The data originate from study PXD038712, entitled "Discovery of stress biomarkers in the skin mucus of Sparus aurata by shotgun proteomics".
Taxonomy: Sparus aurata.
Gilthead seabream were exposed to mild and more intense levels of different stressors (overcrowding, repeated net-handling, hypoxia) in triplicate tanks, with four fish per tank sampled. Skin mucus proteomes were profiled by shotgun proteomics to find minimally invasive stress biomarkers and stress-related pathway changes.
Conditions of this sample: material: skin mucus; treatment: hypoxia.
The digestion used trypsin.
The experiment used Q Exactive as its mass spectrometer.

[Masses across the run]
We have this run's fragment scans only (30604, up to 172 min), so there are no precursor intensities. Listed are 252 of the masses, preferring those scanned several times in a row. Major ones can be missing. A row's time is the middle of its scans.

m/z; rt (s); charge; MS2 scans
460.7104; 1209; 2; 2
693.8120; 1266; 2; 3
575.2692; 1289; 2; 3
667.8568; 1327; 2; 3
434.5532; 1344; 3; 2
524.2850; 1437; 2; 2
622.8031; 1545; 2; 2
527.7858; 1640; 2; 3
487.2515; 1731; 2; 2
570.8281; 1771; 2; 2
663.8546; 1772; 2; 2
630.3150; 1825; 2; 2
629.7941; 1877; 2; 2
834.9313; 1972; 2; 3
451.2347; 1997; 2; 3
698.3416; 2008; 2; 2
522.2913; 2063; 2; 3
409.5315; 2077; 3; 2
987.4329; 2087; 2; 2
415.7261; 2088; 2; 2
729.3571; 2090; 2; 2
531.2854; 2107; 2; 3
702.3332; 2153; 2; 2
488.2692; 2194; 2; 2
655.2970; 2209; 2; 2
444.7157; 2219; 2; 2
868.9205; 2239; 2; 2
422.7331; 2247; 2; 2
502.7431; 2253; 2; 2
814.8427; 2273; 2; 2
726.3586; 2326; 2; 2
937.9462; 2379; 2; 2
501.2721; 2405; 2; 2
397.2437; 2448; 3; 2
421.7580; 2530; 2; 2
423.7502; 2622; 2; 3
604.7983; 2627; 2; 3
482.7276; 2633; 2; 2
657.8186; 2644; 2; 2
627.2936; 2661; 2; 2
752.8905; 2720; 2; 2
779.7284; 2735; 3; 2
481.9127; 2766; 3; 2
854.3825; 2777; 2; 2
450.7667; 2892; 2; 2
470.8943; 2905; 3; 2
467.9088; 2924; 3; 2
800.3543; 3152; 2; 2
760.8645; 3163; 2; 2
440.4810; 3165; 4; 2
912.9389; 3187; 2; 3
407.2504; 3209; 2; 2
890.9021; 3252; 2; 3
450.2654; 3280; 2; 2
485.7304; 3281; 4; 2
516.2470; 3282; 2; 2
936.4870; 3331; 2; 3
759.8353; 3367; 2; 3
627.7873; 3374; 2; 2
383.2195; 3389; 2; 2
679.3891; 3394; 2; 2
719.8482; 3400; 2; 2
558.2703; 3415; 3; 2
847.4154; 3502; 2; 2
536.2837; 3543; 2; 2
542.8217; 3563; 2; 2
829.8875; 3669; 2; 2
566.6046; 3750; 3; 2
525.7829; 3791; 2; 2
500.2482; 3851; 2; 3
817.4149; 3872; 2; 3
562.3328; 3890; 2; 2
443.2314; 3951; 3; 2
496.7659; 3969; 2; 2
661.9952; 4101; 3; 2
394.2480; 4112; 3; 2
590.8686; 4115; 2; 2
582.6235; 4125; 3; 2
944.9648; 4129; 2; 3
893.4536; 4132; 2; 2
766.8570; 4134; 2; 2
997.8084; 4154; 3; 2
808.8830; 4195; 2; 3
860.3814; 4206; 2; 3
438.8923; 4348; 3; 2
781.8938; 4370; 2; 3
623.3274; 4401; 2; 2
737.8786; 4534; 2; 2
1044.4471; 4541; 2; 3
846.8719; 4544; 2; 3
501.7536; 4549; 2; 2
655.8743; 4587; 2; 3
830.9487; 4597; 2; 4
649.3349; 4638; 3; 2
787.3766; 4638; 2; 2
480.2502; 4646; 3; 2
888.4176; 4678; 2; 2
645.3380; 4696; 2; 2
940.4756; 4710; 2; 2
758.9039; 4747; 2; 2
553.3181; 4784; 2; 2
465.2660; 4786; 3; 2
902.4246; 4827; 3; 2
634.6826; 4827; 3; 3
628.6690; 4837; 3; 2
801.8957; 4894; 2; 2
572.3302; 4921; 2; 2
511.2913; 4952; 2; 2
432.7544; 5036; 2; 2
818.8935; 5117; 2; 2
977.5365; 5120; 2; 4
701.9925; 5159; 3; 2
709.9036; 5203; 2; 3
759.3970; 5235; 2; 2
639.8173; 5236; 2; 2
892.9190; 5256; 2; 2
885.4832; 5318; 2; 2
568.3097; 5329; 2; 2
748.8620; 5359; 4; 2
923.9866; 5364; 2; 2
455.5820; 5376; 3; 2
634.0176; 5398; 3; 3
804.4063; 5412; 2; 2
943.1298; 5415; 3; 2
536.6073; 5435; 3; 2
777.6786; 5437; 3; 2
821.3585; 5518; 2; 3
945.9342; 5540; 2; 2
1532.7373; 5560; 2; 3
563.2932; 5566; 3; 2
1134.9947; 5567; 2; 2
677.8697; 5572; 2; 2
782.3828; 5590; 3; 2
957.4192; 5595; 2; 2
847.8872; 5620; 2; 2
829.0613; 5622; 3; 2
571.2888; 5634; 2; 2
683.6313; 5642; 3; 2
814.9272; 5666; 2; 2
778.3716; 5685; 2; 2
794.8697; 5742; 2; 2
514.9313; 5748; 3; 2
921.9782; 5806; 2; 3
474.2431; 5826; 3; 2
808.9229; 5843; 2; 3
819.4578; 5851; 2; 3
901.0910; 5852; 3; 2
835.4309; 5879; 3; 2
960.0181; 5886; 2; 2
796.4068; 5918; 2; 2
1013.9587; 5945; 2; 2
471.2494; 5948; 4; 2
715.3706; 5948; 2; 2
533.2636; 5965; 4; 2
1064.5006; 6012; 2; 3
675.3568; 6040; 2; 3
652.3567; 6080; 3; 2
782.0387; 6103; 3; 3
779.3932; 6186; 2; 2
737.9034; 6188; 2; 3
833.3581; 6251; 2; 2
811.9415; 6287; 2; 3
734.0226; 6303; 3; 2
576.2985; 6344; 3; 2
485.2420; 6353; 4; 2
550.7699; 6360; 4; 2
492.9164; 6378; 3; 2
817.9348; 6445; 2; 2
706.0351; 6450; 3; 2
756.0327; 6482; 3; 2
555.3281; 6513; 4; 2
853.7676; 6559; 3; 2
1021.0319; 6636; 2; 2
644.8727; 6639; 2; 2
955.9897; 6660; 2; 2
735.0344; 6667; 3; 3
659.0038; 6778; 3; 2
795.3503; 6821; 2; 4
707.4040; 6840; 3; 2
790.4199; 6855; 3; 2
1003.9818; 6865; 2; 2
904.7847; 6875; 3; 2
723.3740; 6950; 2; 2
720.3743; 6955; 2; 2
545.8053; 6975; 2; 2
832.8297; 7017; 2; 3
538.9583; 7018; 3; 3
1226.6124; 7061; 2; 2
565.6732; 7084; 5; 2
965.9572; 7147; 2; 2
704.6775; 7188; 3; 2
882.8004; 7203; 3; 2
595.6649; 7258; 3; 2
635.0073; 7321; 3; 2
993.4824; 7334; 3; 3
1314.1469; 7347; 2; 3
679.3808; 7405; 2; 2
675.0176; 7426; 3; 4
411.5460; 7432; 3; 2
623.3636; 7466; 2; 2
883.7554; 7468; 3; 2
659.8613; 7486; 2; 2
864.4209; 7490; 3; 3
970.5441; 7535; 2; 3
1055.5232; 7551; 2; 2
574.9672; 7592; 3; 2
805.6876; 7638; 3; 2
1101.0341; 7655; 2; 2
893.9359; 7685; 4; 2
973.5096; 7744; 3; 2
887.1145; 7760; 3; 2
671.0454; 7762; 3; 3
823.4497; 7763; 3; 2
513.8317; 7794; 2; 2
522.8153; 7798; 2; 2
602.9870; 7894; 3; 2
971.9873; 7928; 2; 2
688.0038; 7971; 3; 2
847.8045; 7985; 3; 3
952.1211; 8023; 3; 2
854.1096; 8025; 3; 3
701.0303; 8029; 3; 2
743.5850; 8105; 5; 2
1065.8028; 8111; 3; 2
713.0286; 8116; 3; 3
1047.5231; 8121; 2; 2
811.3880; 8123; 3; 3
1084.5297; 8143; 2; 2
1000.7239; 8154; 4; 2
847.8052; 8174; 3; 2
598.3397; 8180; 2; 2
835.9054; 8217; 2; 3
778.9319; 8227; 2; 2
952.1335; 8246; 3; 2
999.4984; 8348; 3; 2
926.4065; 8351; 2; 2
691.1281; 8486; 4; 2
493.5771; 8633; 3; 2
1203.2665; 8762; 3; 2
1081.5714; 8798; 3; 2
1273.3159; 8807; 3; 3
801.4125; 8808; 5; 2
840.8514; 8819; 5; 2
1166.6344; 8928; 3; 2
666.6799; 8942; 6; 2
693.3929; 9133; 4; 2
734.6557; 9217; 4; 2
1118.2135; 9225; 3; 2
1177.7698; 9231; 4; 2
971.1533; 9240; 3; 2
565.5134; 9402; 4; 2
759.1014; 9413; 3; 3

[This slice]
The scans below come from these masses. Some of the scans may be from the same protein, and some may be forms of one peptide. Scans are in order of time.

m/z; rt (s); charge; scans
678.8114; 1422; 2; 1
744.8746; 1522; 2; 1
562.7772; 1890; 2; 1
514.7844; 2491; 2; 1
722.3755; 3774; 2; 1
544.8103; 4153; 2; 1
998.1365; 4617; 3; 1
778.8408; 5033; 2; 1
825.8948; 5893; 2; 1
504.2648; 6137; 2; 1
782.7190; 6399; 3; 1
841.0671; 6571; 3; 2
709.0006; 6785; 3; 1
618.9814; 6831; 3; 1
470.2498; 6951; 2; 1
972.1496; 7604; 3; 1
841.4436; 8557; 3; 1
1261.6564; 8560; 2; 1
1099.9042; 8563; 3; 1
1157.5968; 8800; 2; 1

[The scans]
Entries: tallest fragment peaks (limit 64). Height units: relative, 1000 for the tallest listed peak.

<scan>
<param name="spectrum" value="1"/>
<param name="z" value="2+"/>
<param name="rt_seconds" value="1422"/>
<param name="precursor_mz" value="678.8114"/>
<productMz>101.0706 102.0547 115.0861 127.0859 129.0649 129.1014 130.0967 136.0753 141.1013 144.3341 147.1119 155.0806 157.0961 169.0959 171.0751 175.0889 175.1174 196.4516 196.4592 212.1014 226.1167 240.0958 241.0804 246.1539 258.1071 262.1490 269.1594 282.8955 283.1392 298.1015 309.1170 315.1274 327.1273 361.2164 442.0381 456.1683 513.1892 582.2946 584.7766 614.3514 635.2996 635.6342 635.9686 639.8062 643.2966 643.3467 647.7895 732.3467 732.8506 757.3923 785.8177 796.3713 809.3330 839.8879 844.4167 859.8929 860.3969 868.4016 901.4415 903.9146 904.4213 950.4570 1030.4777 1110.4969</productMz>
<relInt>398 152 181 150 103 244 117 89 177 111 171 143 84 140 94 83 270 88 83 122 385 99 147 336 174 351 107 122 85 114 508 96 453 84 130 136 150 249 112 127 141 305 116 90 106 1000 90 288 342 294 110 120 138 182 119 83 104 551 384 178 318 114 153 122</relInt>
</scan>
Best hit: [Gln->pyro-Glu]-QSQEGSNPNAVSR (very high, 99%)
From: Zgc:100868 (LOC115576232, A0A671XR18)
Identified fragments:
mz,ion
101.0706,Q immonium
102.0547,E immonium
171.0751,a2
175.1174,y1
262.1490,y2
283.1392,int(PNA)
309.1170,b3-H2O
315.1274,int(QEG)
327.1273,b3
361.2164,y3
456.1683,b4
513.1892,b5
643.3467,y6
757.3923,y7
844.4167,y8
901.4415,y9
1030.4777,y10

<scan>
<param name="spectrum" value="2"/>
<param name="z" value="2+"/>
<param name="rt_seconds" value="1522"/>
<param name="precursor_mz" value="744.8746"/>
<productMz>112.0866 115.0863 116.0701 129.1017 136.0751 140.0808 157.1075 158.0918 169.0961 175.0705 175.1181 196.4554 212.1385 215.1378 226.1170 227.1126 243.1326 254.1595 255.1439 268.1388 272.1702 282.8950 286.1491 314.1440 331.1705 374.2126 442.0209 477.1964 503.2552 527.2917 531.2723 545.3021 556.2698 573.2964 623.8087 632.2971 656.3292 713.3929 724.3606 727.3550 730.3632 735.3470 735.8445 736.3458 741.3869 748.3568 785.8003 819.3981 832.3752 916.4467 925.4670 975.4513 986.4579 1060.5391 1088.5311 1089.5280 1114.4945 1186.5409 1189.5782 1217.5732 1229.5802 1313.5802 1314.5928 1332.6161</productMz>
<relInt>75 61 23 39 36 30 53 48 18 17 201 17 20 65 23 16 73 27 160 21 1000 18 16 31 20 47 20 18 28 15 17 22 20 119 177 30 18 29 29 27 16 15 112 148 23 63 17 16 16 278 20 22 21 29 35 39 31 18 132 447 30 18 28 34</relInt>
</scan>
Best hit: LESSRPAPSYEPR (very high, 99%)
From: Complement C3-like (LOC115582874, A0A671YQN5)
Identified fragments:
mz,ion
112.0866,R-NH3 immonium
136.0751,Y immonium
157.1075,y1-H2O
158.0918,y1-NH3
169.0961,int(PA)
175.0705,int(SS)
175.1181,y1
215.1378,a2
243.1326,b2
254.1595,y2-H2O
255.1439,y2-NH3
272.1702,y2
331.1705,int(SSR)
477.1964,int(PSYE)
545.3021,a5
556.2698,b5-NH3
573.2964,b5
623.8087,y11²⁺
713.3929,a7
724.3606,b7-NH3
741.3869,b7
748.3568,y6
819.3981,y7
916.4467,y8
925.4670,b9
1060.5391,a10
1088.5311,b10
1089.5280,b10 M+1
1189.5782,a11
1217.5732,b11
1229.5802,y11-NH3
Likely co-fragmented peptide: RQLEEAEEEAQR/2 at m/z 744.36, with y3 374.2126, y4 503.2552, b4 527.2917, y5 632.2971, b5 656.3292, y7 832.3752, b9 1114.4945

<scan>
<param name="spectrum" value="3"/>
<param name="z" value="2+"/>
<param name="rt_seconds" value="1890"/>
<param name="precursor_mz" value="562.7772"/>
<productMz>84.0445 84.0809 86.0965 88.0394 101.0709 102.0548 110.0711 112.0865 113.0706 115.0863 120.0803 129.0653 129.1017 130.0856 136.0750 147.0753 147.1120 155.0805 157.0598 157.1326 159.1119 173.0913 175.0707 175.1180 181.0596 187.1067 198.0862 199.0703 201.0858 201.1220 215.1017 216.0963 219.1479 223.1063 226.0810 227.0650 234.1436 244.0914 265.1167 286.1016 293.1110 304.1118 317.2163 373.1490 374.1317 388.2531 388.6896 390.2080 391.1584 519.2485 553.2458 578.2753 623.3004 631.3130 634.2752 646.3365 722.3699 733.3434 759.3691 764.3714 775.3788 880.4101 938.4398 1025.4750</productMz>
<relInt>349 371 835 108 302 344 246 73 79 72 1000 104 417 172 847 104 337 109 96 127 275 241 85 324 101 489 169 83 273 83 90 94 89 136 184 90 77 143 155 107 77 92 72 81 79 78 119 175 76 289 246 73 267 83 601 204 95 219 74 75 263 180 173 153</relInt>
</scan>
Best hit: VSYEEEAAVK (very high, 99%)
From: Si:ch211-197h24.6 (si:ch211-197h24.6, A0A671UGR8)
Identified fragments:
mz,ion
84.0445,E-H2O immonium
84.0809,K-NH3 immonium
102.0548,E immonium
129.1017,y1-H2O
130.0856,y1-NH3
136.0750,Y immonium
147.1120,y1
159.1119,a2
187.1067,b2
317.2163,y3
388.2531,y4
646.3365,y6
775.3788,y7
938.4398,y8
1025.4750,y9

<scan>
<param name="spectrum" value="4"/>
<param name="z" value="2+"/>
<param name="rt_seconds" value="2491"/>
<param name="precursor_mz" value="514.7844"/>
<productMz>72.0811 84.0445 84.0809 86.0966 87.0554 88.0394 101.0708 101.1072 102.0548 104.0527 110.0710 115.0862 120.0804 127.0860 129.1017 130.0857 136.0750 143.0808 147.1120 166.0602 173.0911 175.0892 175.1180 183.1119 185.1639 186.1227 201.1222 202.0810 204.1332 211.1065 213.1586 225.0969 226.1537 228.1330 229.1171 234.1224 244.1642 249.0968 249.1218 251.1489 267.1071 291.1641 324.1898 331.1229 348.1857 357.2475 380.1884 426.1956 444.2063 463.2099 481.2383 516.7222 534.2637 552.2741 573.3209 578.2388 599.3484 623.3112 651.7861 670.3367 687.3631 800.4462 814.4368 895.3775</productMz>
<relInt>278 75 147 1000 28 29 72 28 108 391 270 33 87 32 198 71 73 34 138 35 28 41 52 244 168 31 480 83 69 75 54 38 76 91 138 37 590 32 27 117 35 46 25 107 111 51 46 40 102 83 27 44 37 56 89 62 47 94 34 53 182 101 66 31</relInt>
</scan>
Best hit: EVINSEIPK (very high, 99%)
From: Complement C3-like (LOC115582874, A0A671YQN5)
Identified fragments:
mz,ion
72.0811,V immonium
84.0445,E-H2O immonium
84.0809,K-NH3 immonium
86.0966,L/I immonium
87.0554,N immonium
101.1072,K immonium
102.0548,a1
129.1017,y1-H2O
130.0857,y1-NH3
147.1120,y1
185.1639,int(VI-CO)
201.1222,a2
202.0810,int(NS)
211.1065,b2-H2O
213.1586,int(VI)
226.1537,y2-H2O
228.1330,int(IN)
229.1171,b2
244.1642,y2
324.1898,b3-H2O
331.1229,int(NSE)
357.2475,y3
444.2063,int(INSE)
573.3209,y5
670.3367,y6-NH3
687.3631,y6
800.4462,y7

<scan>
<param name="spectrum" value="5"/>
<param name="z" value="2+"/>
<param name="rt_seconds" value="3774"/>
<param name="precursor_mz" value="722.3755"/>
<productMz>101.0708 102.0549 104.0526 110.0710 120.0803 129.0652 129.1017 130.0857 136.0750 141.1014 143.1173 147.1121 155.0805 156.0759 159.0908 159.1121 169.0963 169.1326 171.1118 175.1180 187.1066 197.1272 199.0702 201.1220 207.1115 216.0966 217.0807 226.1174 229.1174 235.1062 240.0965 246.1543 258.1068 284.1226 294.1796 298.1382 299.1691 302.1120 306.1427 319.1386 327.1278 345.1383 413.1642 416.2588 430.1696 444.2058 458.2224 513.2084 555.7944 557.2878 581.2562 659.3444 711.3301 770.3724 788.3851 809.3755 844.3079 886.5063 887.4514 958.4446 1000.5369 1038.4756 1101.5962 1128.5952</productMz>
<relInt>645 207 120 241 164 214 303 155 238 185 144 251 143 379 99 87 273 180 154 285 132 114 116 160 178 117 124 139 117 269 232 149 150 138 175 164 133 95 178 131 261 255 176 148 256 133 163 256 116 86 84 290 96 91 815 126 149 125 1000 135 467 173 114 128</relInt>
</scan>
Best hit: VSEQLVENEAGIR (very high, 99%)
From: Interferon regulatory factor 3 (irf3, A0A671YGR0)
Identified fragments:
mz,ion
101.0708,Q immonium
102.0549,E immonium
159.1121,a2
169.0963,b2-H2O
175.1180,y1
187.1066,b2
240.0965,int(EAG-H2O)
258.1068,int(EAG)
298.1382,b3-H2O
327.1278,int(SEQ-H2O)
345.1383,int(SEQ)
416.2588,y4
444.2058,b4
458.2224,int(SEQL)
555.7944,y10-H2O²⁺
557.2878,b5
659.3444,y6
770.3724,y7-H2O
788.3851,y7
887.4514,y8
1000.5369,y9
1128.5952,y10

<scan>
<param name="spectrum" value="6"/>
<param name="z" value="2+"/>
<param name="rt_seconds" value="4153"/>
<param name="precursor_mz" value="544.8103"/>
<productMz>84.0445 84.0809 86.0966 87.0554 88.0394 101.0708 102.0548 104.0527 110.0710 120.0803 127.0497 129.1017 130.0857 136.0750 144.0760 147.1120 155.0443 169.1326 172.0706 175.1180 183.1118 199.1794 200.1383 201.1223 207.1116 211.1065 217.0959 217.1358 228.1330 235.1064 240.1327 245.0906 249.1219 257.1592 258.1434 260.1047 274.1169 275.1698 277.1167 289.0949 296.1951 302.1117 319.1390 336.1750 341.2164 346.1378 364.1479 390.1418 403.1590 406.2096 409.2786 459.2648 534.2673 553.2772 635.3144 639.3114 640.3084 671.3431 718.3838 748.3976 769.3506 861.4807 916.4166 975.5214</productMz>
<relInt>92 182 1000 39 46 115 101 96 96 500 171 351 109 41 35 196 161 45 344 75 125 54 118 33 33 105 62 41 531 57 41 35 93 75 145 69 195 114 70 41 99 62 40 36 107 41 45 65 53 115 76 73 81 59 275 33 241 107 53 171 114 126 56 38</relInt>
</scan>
Best hit: LNLLTC[Carbamidomethyl]QVK (low, 55%); LNLLTC[Carbamidomethyl]VQK (low, 40%)
The peaks leave doubt about the order of one residue pair.
From: ArfGAP with SH3 domain, ankyrin repeat and PH domain 2b (asap2b, A0A671VZ50), if the peptide is right
Identified fragments (best match):
mz,ion
84.0445,Q-NH3 immonium
84.0809,K-NH3 immonium
86.0966,L/I immonium
87.0554,N immonium
101.0708,Q immonium
129.1017,y1-H2O
130.0857,y1-NH3
147.1120,y1
200.1383,a2
211.1065,b2-NH3
228.1330,b2
341.2164,b3
390.1418,int(TC[Carbamidomethyl]Q)
534.2673,y4
635.3144,y5
748.3976,y6
861.4807,y7
975.5214,y8
Likely co-fragmented peptide: GNFESFMQK/2 at m/z 544.25, with b2 172.0706, y2 275.1698, b3 319.1390, y3 406.2096, y4 553.2772, y5 640.3084, y6 769.3506, y7 916.4166

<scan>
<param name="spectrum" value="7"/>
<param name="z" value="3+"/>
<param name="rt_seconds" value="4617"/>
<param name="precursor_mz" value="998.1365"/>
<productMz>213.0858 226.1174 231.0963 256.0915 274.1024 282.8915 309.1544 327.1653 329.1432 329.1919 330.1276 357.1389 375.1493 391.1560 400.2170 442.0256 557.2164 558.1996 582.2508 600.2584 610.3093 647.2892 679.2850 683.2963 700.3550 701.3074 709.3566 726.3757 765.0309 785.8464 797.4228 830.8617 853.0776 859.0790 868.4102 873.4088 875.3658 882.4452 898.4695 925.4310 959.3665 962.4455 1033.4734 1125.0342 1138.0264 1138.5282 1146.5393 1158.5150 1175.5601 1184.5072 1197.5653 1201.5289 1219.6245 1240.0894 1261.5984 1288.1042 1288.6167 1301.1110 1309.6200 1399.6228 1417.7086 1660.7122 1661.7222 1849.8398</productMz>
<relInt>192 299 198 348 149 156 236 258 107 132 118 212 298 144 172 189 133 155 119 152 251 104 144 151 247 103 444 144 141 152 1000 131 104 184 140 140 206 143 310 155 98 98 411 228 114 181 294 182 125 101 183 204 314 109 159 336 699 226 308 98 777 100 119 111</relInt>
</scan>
Best hit: GSETPGATPSTR[Deamidated]MWDPTPSHTPAGAATPGR (low, 40%); other (low, 60%)
From: Splicing factor 3B subunit 1 (SF3B1, A0A671YK81), if the peptide is right
Identified fragments:
mz,ion
213.0858,int(DP)
226.1174,int(PGA)
231.0963,int(ET)
256.0915,b3-H2O
274.1024,b3
327.1653,int(TPGA)
329.1919,y3
357.1389,b4-H2O
375.1493,b4
582.2508,b7-H2O
600.2584,b7
610.3093,y13²⁺
683.2963,b8-H2O
700.3550,y15-H2O²⁺
701.3074,b8
709.3566,y15²⁺
797.4228,y9
898.4695,y10
925.4310,y18²⁺
1146.5393,y22²⁺
1301.1110,y26-NH3²⁺
1309.6200,y26²⁺
1417.7086,y15
1849.8398,y18

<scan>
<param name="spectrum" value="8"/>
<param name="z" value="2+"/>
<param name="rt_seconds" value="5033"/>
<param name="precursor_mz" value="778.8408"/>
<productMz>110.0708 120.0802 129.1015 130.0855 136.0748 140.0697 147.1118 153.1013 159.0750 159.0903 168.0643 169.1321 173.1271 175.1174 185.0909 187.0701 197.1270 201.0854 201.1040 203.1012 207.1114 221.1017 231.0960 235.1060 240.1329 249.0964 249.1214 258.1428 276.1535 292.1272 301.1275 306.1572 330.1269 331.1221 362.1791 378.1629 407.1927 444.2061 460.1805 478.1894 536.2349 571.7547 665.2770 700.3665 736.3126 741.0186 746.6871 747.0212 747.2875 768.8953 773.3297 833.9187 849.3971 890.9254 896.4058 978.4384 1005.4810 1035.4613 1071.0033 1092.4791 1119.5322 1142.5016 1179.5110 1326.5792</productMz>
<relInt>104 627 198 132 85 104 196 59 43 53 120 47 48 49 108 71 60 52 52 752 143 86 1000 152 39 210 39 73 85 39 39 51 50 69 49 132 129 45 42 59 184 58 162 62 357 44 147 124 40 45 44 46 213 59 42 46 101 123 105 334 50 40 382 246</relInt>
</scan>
Best hit: TEFSGGEIAEEMEK (very high, 99%)
From: ArfGAP with SH3 domain, ankyrin repeat and PH domain 2b (asap2b, A0A671VZ50)
Identified fragments:
mz,ion
120.0802,F immonium
129.1015,y1-H2O
130.0855,y1-NH3
147.1118,y1
159.0750,int(GE-CO)
187.0701,int(GE)
201.0854,int(AE)
203.1012,a2
207.1114,int(FS-CO)
231.0960,b2
235.1060,int(FS)
258.1428,y2-H2O
276.1535,y2
292.1272,int(FSG)
330.1269,int(AEE)
331.1221,int(SGGE)
378.1629,b3
407.1927,y3
536.2349,y4
665.2770,y5
736.3126,y6
849.3971,y7
978.4384,y8
1035.4613,y9
1092.4791,y10
1179.5110,y11
1326.5792,y12

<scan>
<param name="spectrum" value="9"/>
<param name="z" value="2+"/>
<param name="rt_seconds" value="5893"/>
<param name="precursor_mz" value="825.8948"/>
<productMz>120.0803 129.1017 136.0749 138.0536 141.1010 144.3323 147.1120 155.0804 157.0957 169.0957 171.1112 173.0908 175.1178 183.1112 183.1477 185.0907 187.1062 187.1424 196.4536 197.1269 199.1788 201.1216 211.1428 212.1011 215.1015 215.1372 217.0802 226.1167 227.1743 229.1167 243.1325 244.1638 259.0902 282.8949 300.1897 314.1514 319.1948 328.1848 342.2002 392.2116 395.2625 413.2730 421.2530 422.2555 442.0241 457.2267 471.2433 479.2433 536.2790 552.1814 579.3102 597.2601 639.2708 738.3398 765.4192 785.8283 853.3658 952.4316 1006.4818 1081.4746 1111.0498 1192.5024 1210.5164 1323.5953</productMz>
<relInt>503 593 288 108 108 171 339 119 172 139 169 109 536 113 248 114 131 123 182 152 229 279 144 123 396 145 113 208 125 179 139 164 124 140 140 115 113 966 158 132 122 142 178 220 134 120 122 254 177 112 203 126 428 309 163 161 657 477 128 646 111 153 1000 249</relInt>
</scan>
Best hit: VDLIEEVDVC[Carbamidomethyl]SSASK (very high, 99%)
From: Complement C3-like (LOC115582874, A0A671YQN5)
Identified fragments:
mz,ion
129.1017,y1-H2O
147.1120,y1
187.1062,a2
199.1788,int(LI-CO)
201.1216,int(DL-CO)
215.1015,b2
215.1372,int(IE-CO)
227.1743,int(LI)
229.1167,int(DL)
243.1325,int(IE)
259.0902,int(EE)
300.1897,a3
328.1848,b3
342.2002,int(DLI)
392.2116,y4
471.2433,int(DLIE)
479.2433,y5
639.2708,y6
738.3398,y7
853.3658,y8
952.4316,y9
1081.4746,y10
1192.5024,y11-H2O
1210.5164,y11
1323.5953,y12

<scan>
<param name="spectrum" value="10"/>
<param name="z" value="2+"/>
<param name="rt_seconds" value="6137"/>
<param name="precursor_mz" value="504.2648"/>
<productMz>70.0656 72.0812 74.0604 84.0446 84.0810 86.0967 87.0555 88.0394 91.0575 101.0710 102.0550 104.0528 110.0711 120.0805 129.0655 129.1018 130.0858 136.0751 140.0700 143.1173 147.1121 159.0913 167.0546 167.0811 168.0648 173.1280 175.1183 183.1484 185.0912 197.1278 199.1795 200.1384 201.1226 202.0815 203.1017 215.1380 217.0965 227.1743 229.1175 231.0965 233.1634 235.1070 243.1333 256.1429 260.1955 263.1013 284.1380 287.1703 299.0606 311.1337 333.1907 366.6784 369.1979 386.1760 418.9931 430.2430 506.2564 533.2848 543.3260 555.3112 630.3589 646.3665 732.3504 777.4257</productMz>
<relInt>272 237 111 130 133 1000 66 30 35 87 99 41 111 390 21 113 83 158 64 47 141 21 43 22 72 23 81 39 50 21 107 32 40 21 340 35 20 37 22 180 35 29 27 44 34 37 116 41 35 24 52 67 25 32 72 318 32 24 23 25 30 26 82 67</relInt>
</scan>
Best hit: TEFSIPWK (very high, 99%)
From: Interferon regulatory factor 3 (irf3, A0A671YGR0)
Identified fragments:
mz,ion
70.0656,P immonium
74.0604,a1
84.0446,E-H2O immonium
84.0810,K-NH3 immonium
86.0967,L/I immonium
102.0550,E immonium
120.0805,F immonium
129.1018,y1-H2O
130.0858,y1-NH3
147.1121,y1
159.0913,W immonium
173.1280,int(SI-CO)
201.1226,int(SI)
203.1017,a2
217.0965,int(FS-H2O)
231.0965,b2
235.1070,int(FS)
256.1429,int(PW-CO)
284.1380,int(PW)
333.1907,y2
430.2430,y3
543.3260,y4
630.3589,y5
777.4257,y6

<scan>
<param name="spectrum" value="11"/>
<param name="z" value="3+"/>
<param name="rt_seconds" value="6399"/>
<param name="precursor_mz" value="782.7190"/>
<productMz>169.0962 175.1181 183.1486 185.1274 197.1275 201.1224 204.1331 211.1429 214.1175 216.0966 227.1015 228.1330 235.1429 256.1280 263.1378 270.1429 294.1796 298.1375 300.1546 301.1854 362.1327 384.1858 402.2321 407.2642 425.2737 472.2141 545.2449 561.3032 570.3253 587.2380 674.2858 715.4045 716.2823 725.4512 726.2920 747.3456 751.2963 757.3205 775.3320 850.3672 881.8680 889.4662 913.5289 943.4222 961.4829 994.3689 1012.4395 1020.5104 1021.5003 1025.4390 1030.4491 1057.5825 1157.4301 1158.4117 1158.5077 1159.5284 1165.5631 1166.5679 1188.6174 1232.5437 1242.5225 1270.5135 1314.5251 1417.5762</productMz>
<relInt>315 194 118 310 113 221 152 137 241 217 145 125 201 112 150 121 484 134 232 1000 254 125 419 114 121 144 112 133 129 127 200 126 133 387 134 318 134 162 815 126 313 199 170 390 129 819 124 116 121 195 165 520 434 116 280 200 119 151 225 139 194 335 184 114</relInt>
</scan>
Best hit: SRWDETPASQMGSSTPLLTPGK (very high, 99%)
From: Splicing factor 3B subunit 1 (SF3B1, A0A671YK81)
Identified fragments:
mz,ion
204.1331,y2
256.1280,int(PAS)
270.1429,int(TPA)
301.1854,y3
384.1858,int(PASQ)
402.2321,y4
425.2737,int(TPLL)
472.2141,b8²⁺
545.2449,b4
674.2858,b5
725.4512,y7
757.3205,b6-H2O
775.3320,b6
913.5289,y9
943.4222,b8
1012.4395,b9-H2O
1030.4491,b9
1057.5825,y11
1158.5077,b10
1188.6174,y12

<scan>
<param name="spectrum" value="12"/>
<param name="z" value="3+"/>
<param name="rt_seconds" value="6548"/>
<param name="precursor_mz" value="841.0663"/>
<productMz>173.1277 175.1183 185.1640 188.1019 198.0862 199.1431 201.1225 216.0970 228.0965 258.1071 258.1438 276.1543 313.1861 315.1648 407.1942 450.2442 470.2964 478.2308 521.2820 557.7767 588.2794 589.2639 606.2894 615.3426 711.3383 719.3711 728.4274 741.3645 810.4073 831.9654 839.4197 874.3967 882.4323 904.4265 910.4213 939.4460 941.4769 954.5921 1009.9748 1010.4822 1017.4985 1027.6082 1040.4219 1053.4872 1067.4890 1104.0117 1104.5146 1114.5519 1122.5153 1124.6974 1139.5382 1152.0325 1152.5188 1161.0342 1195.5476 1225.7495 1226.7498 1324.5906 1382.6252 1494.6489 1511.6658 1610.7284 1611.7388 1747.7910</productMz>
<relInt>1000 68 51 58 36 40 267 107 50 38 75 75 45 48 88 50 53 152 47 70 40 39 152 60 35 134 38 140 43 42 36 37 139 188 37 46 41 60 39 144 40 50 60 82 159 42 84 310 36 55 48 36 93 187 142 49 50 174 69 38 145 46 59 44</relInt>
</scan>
Best hit: SINTSSLAHVENEEQYIQAMEK (very high, 99%)
From: ArfGAP with SH3 domain, ankyrin repeat and PH domain 2b (asap2b, A0A671VZ50)
Identified fragments:
mz,ion
173.1277,a2
188.1019,int(NT-CO)
198.0862,int(NT-H2O)
201.1225,b2
216.0970,int(NT)
258.1071,int(EQ)
258.1438,y2-H2O
276.1543,y2
313.1861,int(IQA)
315.1648,b3
407.1942,y3
478.2308,y4
588.2794,y5-H2O
589.2639,y5-NH3
606.2894,y5
719.3711,y6
874.3967,y14²⁺
882.4323,y7
1009.9748,y17²⁺
1053.4872,y18²⁺
1104.0117,y19²⁺
1104.5146,y19²⁺ M+1
1122.5153,y9-NH3
1139.5382,y9
1152.0325,y20-H2O²⁺
1152.5188,y20-NH3²⁺
1161.0342,y20²⁺
1382.6252,y11
1511.6658,y12
1610.7284,y13
1747.7910,y14
Likely co-fragmented peptide: ASSIEQYYGYAGAFR/2 at m/z 841.89, with y1 175.1183, y4 450.2442, y5 521.2820, y7 741.3645, y8 904.4265, y9 1067.4890, y10 1195.5476, y11 1324.5906, y14 1611.7388

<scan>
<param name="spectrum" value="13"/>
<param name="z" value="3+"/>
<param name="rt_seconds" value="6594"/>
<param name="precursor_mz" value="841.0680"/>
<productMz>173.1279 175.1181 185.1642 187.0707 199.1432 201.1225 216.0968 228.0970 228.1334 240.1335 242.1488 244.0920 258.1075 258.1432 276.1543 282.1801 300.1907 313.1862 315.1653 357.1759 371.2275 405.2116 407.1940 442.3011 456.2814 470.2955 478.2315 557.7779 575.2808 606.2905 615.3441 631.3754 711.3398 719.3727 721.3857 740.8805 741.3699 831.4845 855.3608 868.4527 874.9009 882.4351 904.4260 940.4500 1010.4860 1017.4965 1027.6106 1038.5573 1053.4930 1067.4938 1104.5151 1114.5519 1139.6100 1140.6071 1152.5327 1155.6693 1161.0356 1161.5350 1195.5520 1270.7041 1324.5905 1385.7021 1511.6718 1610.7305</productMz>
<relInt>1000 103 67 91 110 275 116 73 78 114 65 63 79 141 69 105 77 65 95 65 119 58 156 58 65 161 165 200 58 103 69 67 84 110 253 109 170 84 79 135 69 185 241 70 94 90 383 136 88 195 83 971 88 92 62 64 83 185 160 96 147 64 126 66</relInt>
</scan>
The same precursor as scan 12. Recurring here: scan 12's y3, y4, y5, y6, y7, y13, y18²⁺ and y20²⁺.
Best hit: SINTSSLAHVENEEQYIQAMEK (very high, 99%)
From: ArfGAP with SH3 domain, ankyrin repeat and PH domain 2b (asap2b, A0A671VZ50)
Identified fragments:
mz,ion
173.1279,a2
201.1225,b2
258.1432,y2-H2O
276.1543,y2
313.1862,int(IQA)
315.1653,b3
405.2116,int(QYI)
407.1940,y3
478.2315,y4
606.2905,y5
719.3727,y6
882.4351,y7
1010.4860,y8
1053.4930,y18²⁺
1161.0356,y20²⁺
1161.5350,y20²⁺ M+1
1610.7305,y13

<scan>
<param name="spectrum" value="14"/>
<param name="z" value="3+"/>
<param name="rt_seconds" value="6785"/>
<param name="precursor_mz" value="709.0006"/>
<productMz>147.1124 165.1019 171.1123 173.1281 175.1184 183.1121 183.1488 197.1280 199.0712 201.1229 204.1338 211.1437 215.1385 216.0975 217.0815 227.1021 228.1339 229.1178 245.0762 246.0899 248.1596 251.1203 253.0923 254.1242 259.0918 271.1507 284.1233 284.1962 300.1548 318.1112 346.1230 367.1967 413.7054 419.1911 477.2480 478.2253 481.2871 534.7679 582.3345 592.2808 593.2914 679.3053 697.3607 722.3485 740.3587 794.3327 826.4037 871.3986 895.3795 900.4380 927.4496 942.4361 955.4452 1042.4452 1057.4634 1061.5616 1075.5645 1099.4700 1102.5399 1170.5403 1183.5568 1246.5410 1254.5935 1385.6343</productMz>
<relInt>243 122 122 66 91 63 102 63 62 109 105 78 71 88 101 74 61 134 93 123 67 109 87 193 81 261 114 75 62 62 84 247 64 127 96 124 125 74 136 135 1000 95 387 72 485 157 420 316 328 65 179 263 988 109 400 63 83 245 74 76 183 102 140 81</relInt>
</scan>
Best hit: NRPLTDEELDAMFPEGYK (very high, 99%)
From: Splicing factor 3B subunit 1 (SF3B1, A0A671YK81)
Identified fragments:
mz,ion
147.1124,y1
183.1488,int(PL-CO)
197.1280,int(LT-H2O)
199.0712,int(TD-H2O)
201.1229,int(LD-CO)
211.1437,int(PL)
215.1385,int(LT)
217.0815,int(TD)
227.1021,int(PE)
229.1178,int(LD)
245.0762,int(DE)
254.1242,b2-NH3
259.0918,int(EE)
271.1507,b2
284.1233,int(PEG)
300.1548,int(LDA)
318.1112,int(DAM)
346.1230,int(TDE)
367.1967,y3
413.7054,b7²⁺
478.2253,b8²⁺
481.2871,b4
534.7679,b9²⁺
582.3345,b5
592.2808,b10²⁺
593.2914,y5
697.3607,b6
722.3485,y6-H2O
740.3587,y6
826.4037,b7
871.3986,y7
927.4496,a8
942.4361,y8
955.4452,b8
1057.4634,y9
1170.5403,y10
1183.5568,b10
1254.5935,b11
1385.6343,b12

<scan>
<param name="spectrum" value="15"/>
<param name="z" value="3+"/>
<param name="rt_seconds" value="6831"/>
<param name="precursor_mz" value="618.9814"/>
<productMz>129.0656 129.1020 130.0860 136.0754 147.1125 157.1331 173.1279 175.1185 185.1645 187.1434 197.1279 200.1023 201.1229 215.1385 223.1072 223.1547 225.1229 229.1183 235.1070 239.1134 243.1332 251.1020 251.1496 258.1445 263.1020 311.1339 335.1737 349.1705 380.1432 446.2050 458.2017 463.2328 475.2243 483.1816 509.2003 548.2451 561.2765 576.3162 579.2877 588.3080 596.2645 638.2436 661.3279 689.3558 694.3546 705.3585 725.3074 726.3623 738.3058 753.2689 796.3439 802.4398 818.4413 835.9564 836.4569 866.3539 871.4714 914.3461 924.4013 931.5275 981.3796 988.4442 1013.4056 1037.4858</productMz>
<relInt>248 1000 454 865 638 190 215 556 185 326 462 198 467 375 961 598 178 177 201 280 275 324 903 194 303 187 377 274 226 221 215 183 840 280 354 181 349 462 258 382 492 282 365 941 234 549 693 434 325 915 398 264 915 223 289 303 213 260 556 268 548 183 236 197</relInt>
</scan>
Best hit: THEDIEAQILEIQGMK (very high, 99%)
From: Splicing factor 3B subunit 1 (SF3B1, A0A671YK81)
Identified fragments:
mz,ion
129.1020,y1-H2O
130.0860,y1-NH3
147.1125,y1
239.1134,b2
335.1737,y3
446.2050,y4-NH3
463.2328,y4
483.1816,b4
576.3162,y5
596.2645,b5
705.3585,y6
725.3074,b6
796.3439,b7
818.4413,y7
924.4013,b8
931.5275,y8
1037.4858,b9

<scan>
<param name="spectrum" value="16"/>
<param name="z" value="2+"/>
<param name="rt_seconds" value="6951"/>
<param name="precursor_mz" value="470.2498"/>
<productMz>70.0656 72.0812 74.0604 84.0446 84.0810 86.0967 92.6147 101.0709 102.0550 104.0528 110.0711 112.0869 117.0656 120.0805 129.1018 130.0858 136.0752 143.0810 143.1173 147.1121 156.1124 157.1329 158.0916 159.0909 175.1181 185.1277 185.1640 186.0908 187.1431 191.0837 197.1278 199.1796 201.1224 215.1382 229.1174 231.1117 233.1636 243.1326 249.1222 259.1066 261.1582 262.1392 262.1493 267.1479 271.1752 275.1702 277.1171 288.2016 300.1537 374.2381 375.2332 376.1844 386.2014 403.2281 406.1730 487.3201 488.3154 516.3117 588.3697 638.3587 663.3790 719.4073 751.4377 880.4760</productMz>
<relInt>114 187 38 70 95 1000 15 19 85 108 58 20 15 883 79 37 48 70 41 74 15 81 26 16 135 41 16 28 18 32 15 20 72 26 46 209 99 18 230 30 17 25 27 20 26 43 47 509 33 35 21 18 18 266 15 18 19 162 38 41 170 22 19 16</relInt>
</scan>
Best hit: EFFIDLR (very high, 99%)
From: Complement C3-like (LOC115582874, A0A671YQN5)
Identified fragments:
mz,ion
84.0446,E-H2O immonium
86.0967,L/I immonium
102.0550,a1
112.0869,R-NH3 immonium
120.0805,F immonium
158.0916,y1-NH3
175.1181,y1
201.1224,int(ID-CO)
229.1174,int(ID)
233.1636,int(FI-CO)
249.1222,a2
259.1066,b2-H2O
261.1582,int(FI)
271.1752,y2-NH3
277.1171,b2
288.2016,y2
376.1844,int(FID)
386.2014,y3-NH3
403.2281,y3
406.1730,b3-H2O
516.3117,y4
663.3790,y5

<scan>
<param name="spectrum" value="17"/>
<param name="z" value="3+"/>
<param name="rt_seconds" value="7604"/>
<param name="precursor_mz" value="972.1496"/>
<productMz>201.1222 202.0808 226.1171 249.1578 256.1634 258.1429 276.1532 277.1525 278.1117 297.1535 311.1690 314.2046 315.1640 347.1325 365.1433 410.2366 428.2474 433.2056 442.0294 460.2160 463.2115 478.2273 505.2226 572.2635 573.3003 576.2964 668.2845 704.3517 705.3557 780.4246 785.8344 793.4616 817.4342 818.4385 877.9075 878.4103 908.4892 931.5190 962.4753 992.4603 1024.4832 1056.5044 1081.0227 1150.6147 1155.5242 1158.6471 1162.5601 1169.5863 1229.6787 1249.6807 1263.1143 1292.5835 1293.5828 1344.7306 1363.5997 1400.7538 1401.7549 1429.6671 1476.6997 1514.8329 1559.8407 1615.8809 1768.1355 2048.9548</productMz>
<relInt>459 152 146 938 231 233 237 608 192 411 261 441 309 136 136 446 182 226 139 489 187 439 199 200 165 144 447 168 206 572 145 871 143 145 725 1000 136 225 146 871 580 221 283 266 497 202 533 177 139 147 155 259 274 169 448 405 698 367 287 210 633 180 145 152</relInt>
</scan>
Best hit: IYNSIYIGSQDALIAHYPQVYNDEK (very high, 99%)
From: Splicing factor 3B subunit 1 (SF3B1, A0A671YK81)
Identified fragments:
mz,ion
249.1578,a2
258.1429,y2-H2O
276.1532,y2
277.1525,b2
297.1535,int(NSI-H2O)
315.1640,int(NSI)
347.1325,int(YNS-H2O)
365.1433,int(YNS)
460.2160,b4-H2O
478.2273,b4
505.2226,y4
573.3003,b5-H2O
668.2845,y5
992.4603,y8
1024.4832,y18²⁺
1081.0227,y19²⁺
1155.5242,y9
1162.5601,y20²⁺
1292.5835,y10
1293.5828,y10 M+1
1476.6997,y12

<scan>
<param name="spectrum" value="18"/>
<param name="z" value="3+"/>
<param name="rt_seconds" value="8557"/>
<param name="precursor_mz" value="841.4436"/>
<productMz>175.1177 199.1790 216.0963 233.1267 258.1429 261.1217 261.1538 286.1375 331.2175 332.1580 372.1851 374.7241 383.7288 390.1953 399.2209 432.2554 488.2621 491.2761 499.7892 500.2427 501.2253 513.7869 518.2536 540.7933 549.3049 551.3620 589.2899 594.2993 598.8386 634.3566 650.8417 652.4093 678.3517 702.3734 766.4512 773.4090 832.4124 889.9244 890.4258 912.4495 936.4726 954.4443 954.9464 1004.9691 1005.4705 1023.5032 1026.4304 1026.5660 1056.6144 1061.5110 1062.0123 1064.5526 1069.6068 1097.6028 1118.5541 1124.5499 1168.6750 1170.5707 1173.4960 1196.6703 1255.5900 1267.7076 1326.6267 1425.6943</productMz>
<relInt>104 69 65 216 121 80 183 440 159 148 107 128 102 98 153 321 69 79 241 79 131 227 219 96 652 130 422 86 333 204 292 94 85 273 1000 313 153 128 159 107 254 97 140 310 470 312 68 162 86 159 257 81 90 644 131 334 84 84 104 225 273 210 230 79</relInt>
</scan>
Best hit: RLPALTNPYAVAMTSYALAQENK (very high, 99%)
From: Complement C3-like (LOC115582874, A0A671YQN5)
Identified fragments:
mz,ion
175.1177,b3-H2O²⁺
216.0963,int(TN)
233.1267,int(PY-CO)
261.1217,int(PY)
261.1538,y2
332.1580,int(PYA)
372.1851,y3-H2O
374.7241,b7-H2O²⁺
383.7288,b7²⁺
390.1953,y3
432.2554,b8²⁺
500.2427,y4-H2O
501.2253,y4-NH3
513.7869,b9²⁺
518.2536,y4
540.7933,b10-NH3²⁺
549.3049,b10²⁺
551.3620,b5
589.2899,y5
598.8386,b11²⁺
634.3566,b12²⁺
652.4093,b6
702.3734,y6
766.4512,b7
773.4090,y7
936.4726,y8
1023.5032,y9
1026.5660,b9
1069.6068,a10
1097.6028,b10
1124.5499,y10
1168.6750,a11
1196.6703,b11
1255.5900,y11
1267.7076,b12
1326.6267,y12
1425.6943,y13

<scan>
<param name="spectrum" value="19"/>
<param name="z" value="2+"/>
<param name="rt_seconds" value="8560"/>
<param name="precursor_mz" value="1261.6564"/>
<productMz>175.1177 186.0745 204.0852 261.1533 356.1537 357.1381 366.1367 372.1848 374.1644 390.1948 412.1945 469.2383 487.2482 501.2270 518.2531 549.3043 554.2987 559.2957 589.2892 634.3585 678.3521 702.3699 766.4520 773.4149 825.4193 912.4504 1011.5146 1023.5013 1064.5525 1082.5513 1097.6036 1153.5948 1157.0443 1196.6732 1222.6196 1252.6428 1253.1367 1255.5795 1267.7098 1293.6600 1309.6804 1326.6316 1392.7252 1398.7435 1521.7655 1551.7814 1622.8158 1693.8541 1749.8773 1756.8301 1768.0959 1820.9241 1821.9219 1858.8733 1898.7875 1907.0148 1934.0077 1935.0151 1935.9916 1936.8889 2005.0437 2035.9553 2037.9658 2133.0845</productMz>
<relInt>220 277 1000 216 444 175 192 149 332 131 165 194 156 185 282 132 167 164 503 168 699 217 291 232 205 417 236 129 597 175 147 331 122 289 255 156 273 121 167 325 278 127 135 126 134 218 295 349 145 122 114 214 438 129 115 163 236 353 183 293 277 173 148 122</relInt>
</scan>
Same neutral mass as scan 18, in a different charge state and at about the same time. The peaks in common include scan 18's y3, y4, y5, y6, y7, y9, y11 and y12.
Best hit: RLPALTNPYAVAMTSYALAQENK (very high, 99%)
From: Complement C3-like (LOC115582874, A0A671YQN5)
Identified fragments:
mz,ion
261.1533,y2
372.1848,y3-H2O
390.1948,y3
501.2270,y4-NH3
518.2531,y4
589.2892,y5
634.3585,b12²⁺
702.3699,y6
766.4520,b7
773.4149,y7
1023.5013,y9
1097.6036,b10
1196.6732,b11
1252.6428,precursor-H2O²⁺
1253.1367,precursor-NH3²⁺
1255.5795,y11
1267.7098,b12
1326.6316,y12
1398.7435,b13
1749.8773,b16
1756.8301,y16
1820.9241,b17
1821.9219,b17 M+1
1934.0077,b18
1935.0151,b18 M+1
2005.0437,b19
2133.0845,b20

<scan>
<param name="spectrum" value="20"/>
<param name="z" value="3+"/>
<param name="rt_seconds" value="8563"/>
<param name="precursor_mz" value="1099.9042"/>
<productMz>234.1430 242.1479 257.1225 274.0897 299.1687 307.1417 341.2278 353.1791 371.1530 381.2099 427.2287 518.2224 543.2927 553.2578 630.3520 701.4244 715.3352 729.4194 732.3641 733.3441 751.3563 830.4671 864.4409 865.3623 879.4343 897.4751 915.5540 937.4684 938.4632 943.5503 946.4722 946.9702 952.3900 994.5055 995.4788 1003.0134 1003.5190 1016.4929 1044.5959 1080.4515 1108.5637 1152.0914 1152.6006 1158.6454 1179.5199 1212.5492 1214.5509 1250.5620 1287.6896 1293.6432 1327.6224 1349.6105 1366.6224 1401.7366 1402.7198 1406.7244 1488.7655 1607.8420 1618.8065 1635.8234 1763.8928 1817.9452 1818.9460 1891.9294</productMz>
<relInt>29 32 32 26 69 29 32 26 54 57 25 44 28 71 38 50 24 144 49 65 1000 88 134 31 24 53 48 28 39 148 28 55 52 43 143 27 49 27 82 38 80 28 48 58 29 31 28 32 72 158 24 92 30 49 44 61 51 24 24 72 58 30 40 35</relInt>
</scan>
Best hit: RLASTTVTLTNENSFQQLGQIMIPTGDFSK (high, 90%)
From: Complement C3-like (LOC115582874, A0A671YQN5)
Identified fragments:
mz,ion
234.1430,y2
242.1479,int(QL)
257.1225,int(QQ)
299.1687,int(QLG)
341.2278,b3
371.1530,int(PTGD)
381.2099,y3
427.2287,int(QQLG)
518.2224,int(PTGDF)
553.2578,y5
630.3520,b6
701.4244,a7
729.4194,b7
733.3441,y7-H2O
751.3563,y7
830.4671,b8
864.4409,y8
915.5540,a9
937.4684,b17-H2O²⁺
943.5503,b9
946.4722,b17²⁺
946.9702,b17²⁺ M+1
994.5055,b18-NH3²⁺
995.4788,y9
1003.0134,b18²⁺
1003.5190,b18²⁺ M+1
1044.5959,b10
1108.5637,y10
1152.0914,b21²⁺
1152.6006,b21²⁺ M+1
1158.6454,b11
1287.6896,b12
1293.6432,y12
1406.7244,y13
1488.7655,b14
1618.8065,b15-NH3
1635.8234,b15
1763.8928,b16
1891.9294,b17

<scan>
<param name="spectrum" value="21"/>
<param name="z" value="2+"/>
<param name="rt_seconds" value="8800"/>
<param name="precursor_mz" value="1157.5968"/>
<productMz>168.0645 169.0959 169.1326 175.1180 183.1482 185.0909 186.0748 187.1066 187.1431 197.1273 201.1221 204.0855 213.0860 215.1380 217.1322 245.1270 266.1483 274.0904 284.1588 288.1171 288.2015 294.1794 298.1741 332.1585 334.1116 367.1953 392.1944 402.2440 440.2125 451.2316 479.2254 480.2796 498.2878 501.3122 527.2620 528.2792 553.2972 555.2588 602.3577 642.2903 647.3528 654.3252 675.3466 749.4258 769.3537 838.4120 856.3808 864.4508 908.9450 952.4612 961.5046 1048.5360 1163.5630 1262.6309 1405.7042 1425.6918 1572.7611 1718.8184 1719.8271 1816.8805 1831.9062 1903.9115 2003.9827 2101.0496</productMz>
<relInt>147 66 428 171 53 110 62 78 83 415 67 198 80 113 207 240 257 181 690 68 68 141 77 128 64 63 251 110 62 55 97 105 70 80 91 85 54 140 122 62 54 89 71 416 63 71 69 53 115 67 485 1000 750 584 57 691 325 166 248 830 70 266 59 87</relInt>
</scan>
Best hit: LTPVSPFFYVDSPDFTVNIR (very high, 99%)
From: Complement C3-like (LOC115582874, A0A671YQN5)
Identified fragments:
mz,ion
169.0959,int(VS-H2O)
175.1180,y1
185.0909,int(SP)
187.1066,int(VS)
187.1431,a2
197.1273,b2-H2O
201.1221,int(TV)
213.0860,int(PD)
215.1380,b2
217.1322,int(PF-CO)
245.1270,int(PF)
266.1483,int(PVS-H2O)
284.1588,int(PVS)
288.2015,y2
294.1794,b3-H2O
298.1741,int(TPV)
332.1585,int(SPF)
392.1944,int(PFF)
402.2440,y3
479.2254,int(SPFF)
480.2796,b5-H2O
498.2878,b5
501.3122,y4
528.2792,int(PVSPF)
555.2588,int(PFFY)
602.3577,y5
654.3252,int(PFFYV)
675.3466,int(PVSPFF)
749.4258,y6
769.3537,int(PFFYVD)
864.4508,y7
908.9450,y15²⁺
952.4612,y16²⁺
961.5046,y8
1048.5360,y9
1163.5630,y10
1262.6309,y11
1425.6918,y12
1572.7611,y13
1719.8271,y14
1816.8805,y15
1903.9115,y16

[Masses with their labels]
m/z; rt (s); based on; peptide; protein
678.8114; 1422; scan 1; [Gln->pyro-Glu]-QSQEGSNPNAVSR; Zgc:100868 (A0A671XR18)
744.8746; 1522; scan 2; LESSRPAPSYEPR; Complement C3-like (A0A671YQN5)
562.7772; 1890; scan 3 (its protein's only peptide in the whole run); VSYEEEAAVK; si:ch211-197h24.6 (rests on one peptide)
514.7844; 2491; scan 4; EVINSEIPK; Complement C3-like (A0A671YQN5)
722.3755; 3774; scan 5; VSEQLVENEAGIR; irf3
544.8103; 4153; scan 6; LNLLTC[Carbamidomethyl]QVK (uncertain); asap2b, if the peptide is right
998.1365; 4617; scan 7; GSETPGATPSTR[Deamidated]MWDPTPSHTPAGAATPGR (only a guess); SF3B1, if the peptide is right
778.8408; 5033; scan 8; TEFSGGEIAEEMEK; asap2b
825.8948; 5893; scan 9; VDLIEEVDVC[Carbamidomethyl]SSASK; Complement C3-like (A0A671YQN5)
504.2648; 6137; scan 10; TEFSIPWK; irf3
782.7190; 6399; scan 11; SRWDETPASQMGSSTPLLTPGK; SF3B1
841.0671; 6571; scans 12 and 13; SINTSSLAHVENEEQYIQAMEK; asap2b
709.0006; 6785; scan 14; NRPLTDEELDAMFPEGYK; SF3B1
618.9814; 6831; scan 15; THEDIEAQILEIQGMK; SF3B1
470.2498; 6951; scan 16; EFFIDLR; Complement C3-like (A0A671YQN5)
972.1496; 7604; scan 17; IYNSIYIGSQDALIAHYPQVYNDEK; SF3B1
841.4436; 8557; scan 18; RLPALTNPYAVAMTSYALAQENK; Complement C3-like (A0A671YQN5)
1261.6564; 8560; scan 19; RLPALTNPYAVAMTSYALAQENK; Complement C3-like (A0A671YQN5)
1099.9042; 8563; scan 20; RLASTTVTLTNENSFQQLGQIMIPTGDFSK; Complement C3-like (A0A671YQN5)
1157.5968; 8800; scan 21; LTPVSPFFYVDSPDFTVNIR; Complement C3-like (A0A671YQN5)

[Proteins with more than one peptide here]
- Scans 2, 4, 9, 16, 18, 19, 20 and 21: 7 peptides of Complement C3-like (LOC115582874, A0A671YQN5). These scans cover residues 70-99, 243-262, 558-570, 826-832, 861-875, 956-964 and 1176-1198 of its 1660 residues.
- Scans 5 and 10: 2 peptides of Interferon regulatory factor 3 (irf3, A0A671YGR0). These scans cover residues 32-39 and 278-290 of its 469 residues.
- Scans 8, 12 and 13: 2 peptides of ArfGAP with SH3 domain, ankyrin repeat and PH domain 2b (asap2b, A0A671VZ50). These scans cover residues 60-81 and 176-189 of its 1019 residues. Scan 6 may belong here too.
- Scans 11, 14, 15 and 17: 4 peptides of Splicing factor 3B subunit 1 (SF3B1, A0A671YK81). These scans cover residues 7-22, 346-367, 406-423 and 1278-1302 of its 1314 residues. Scan 7 may belong here too.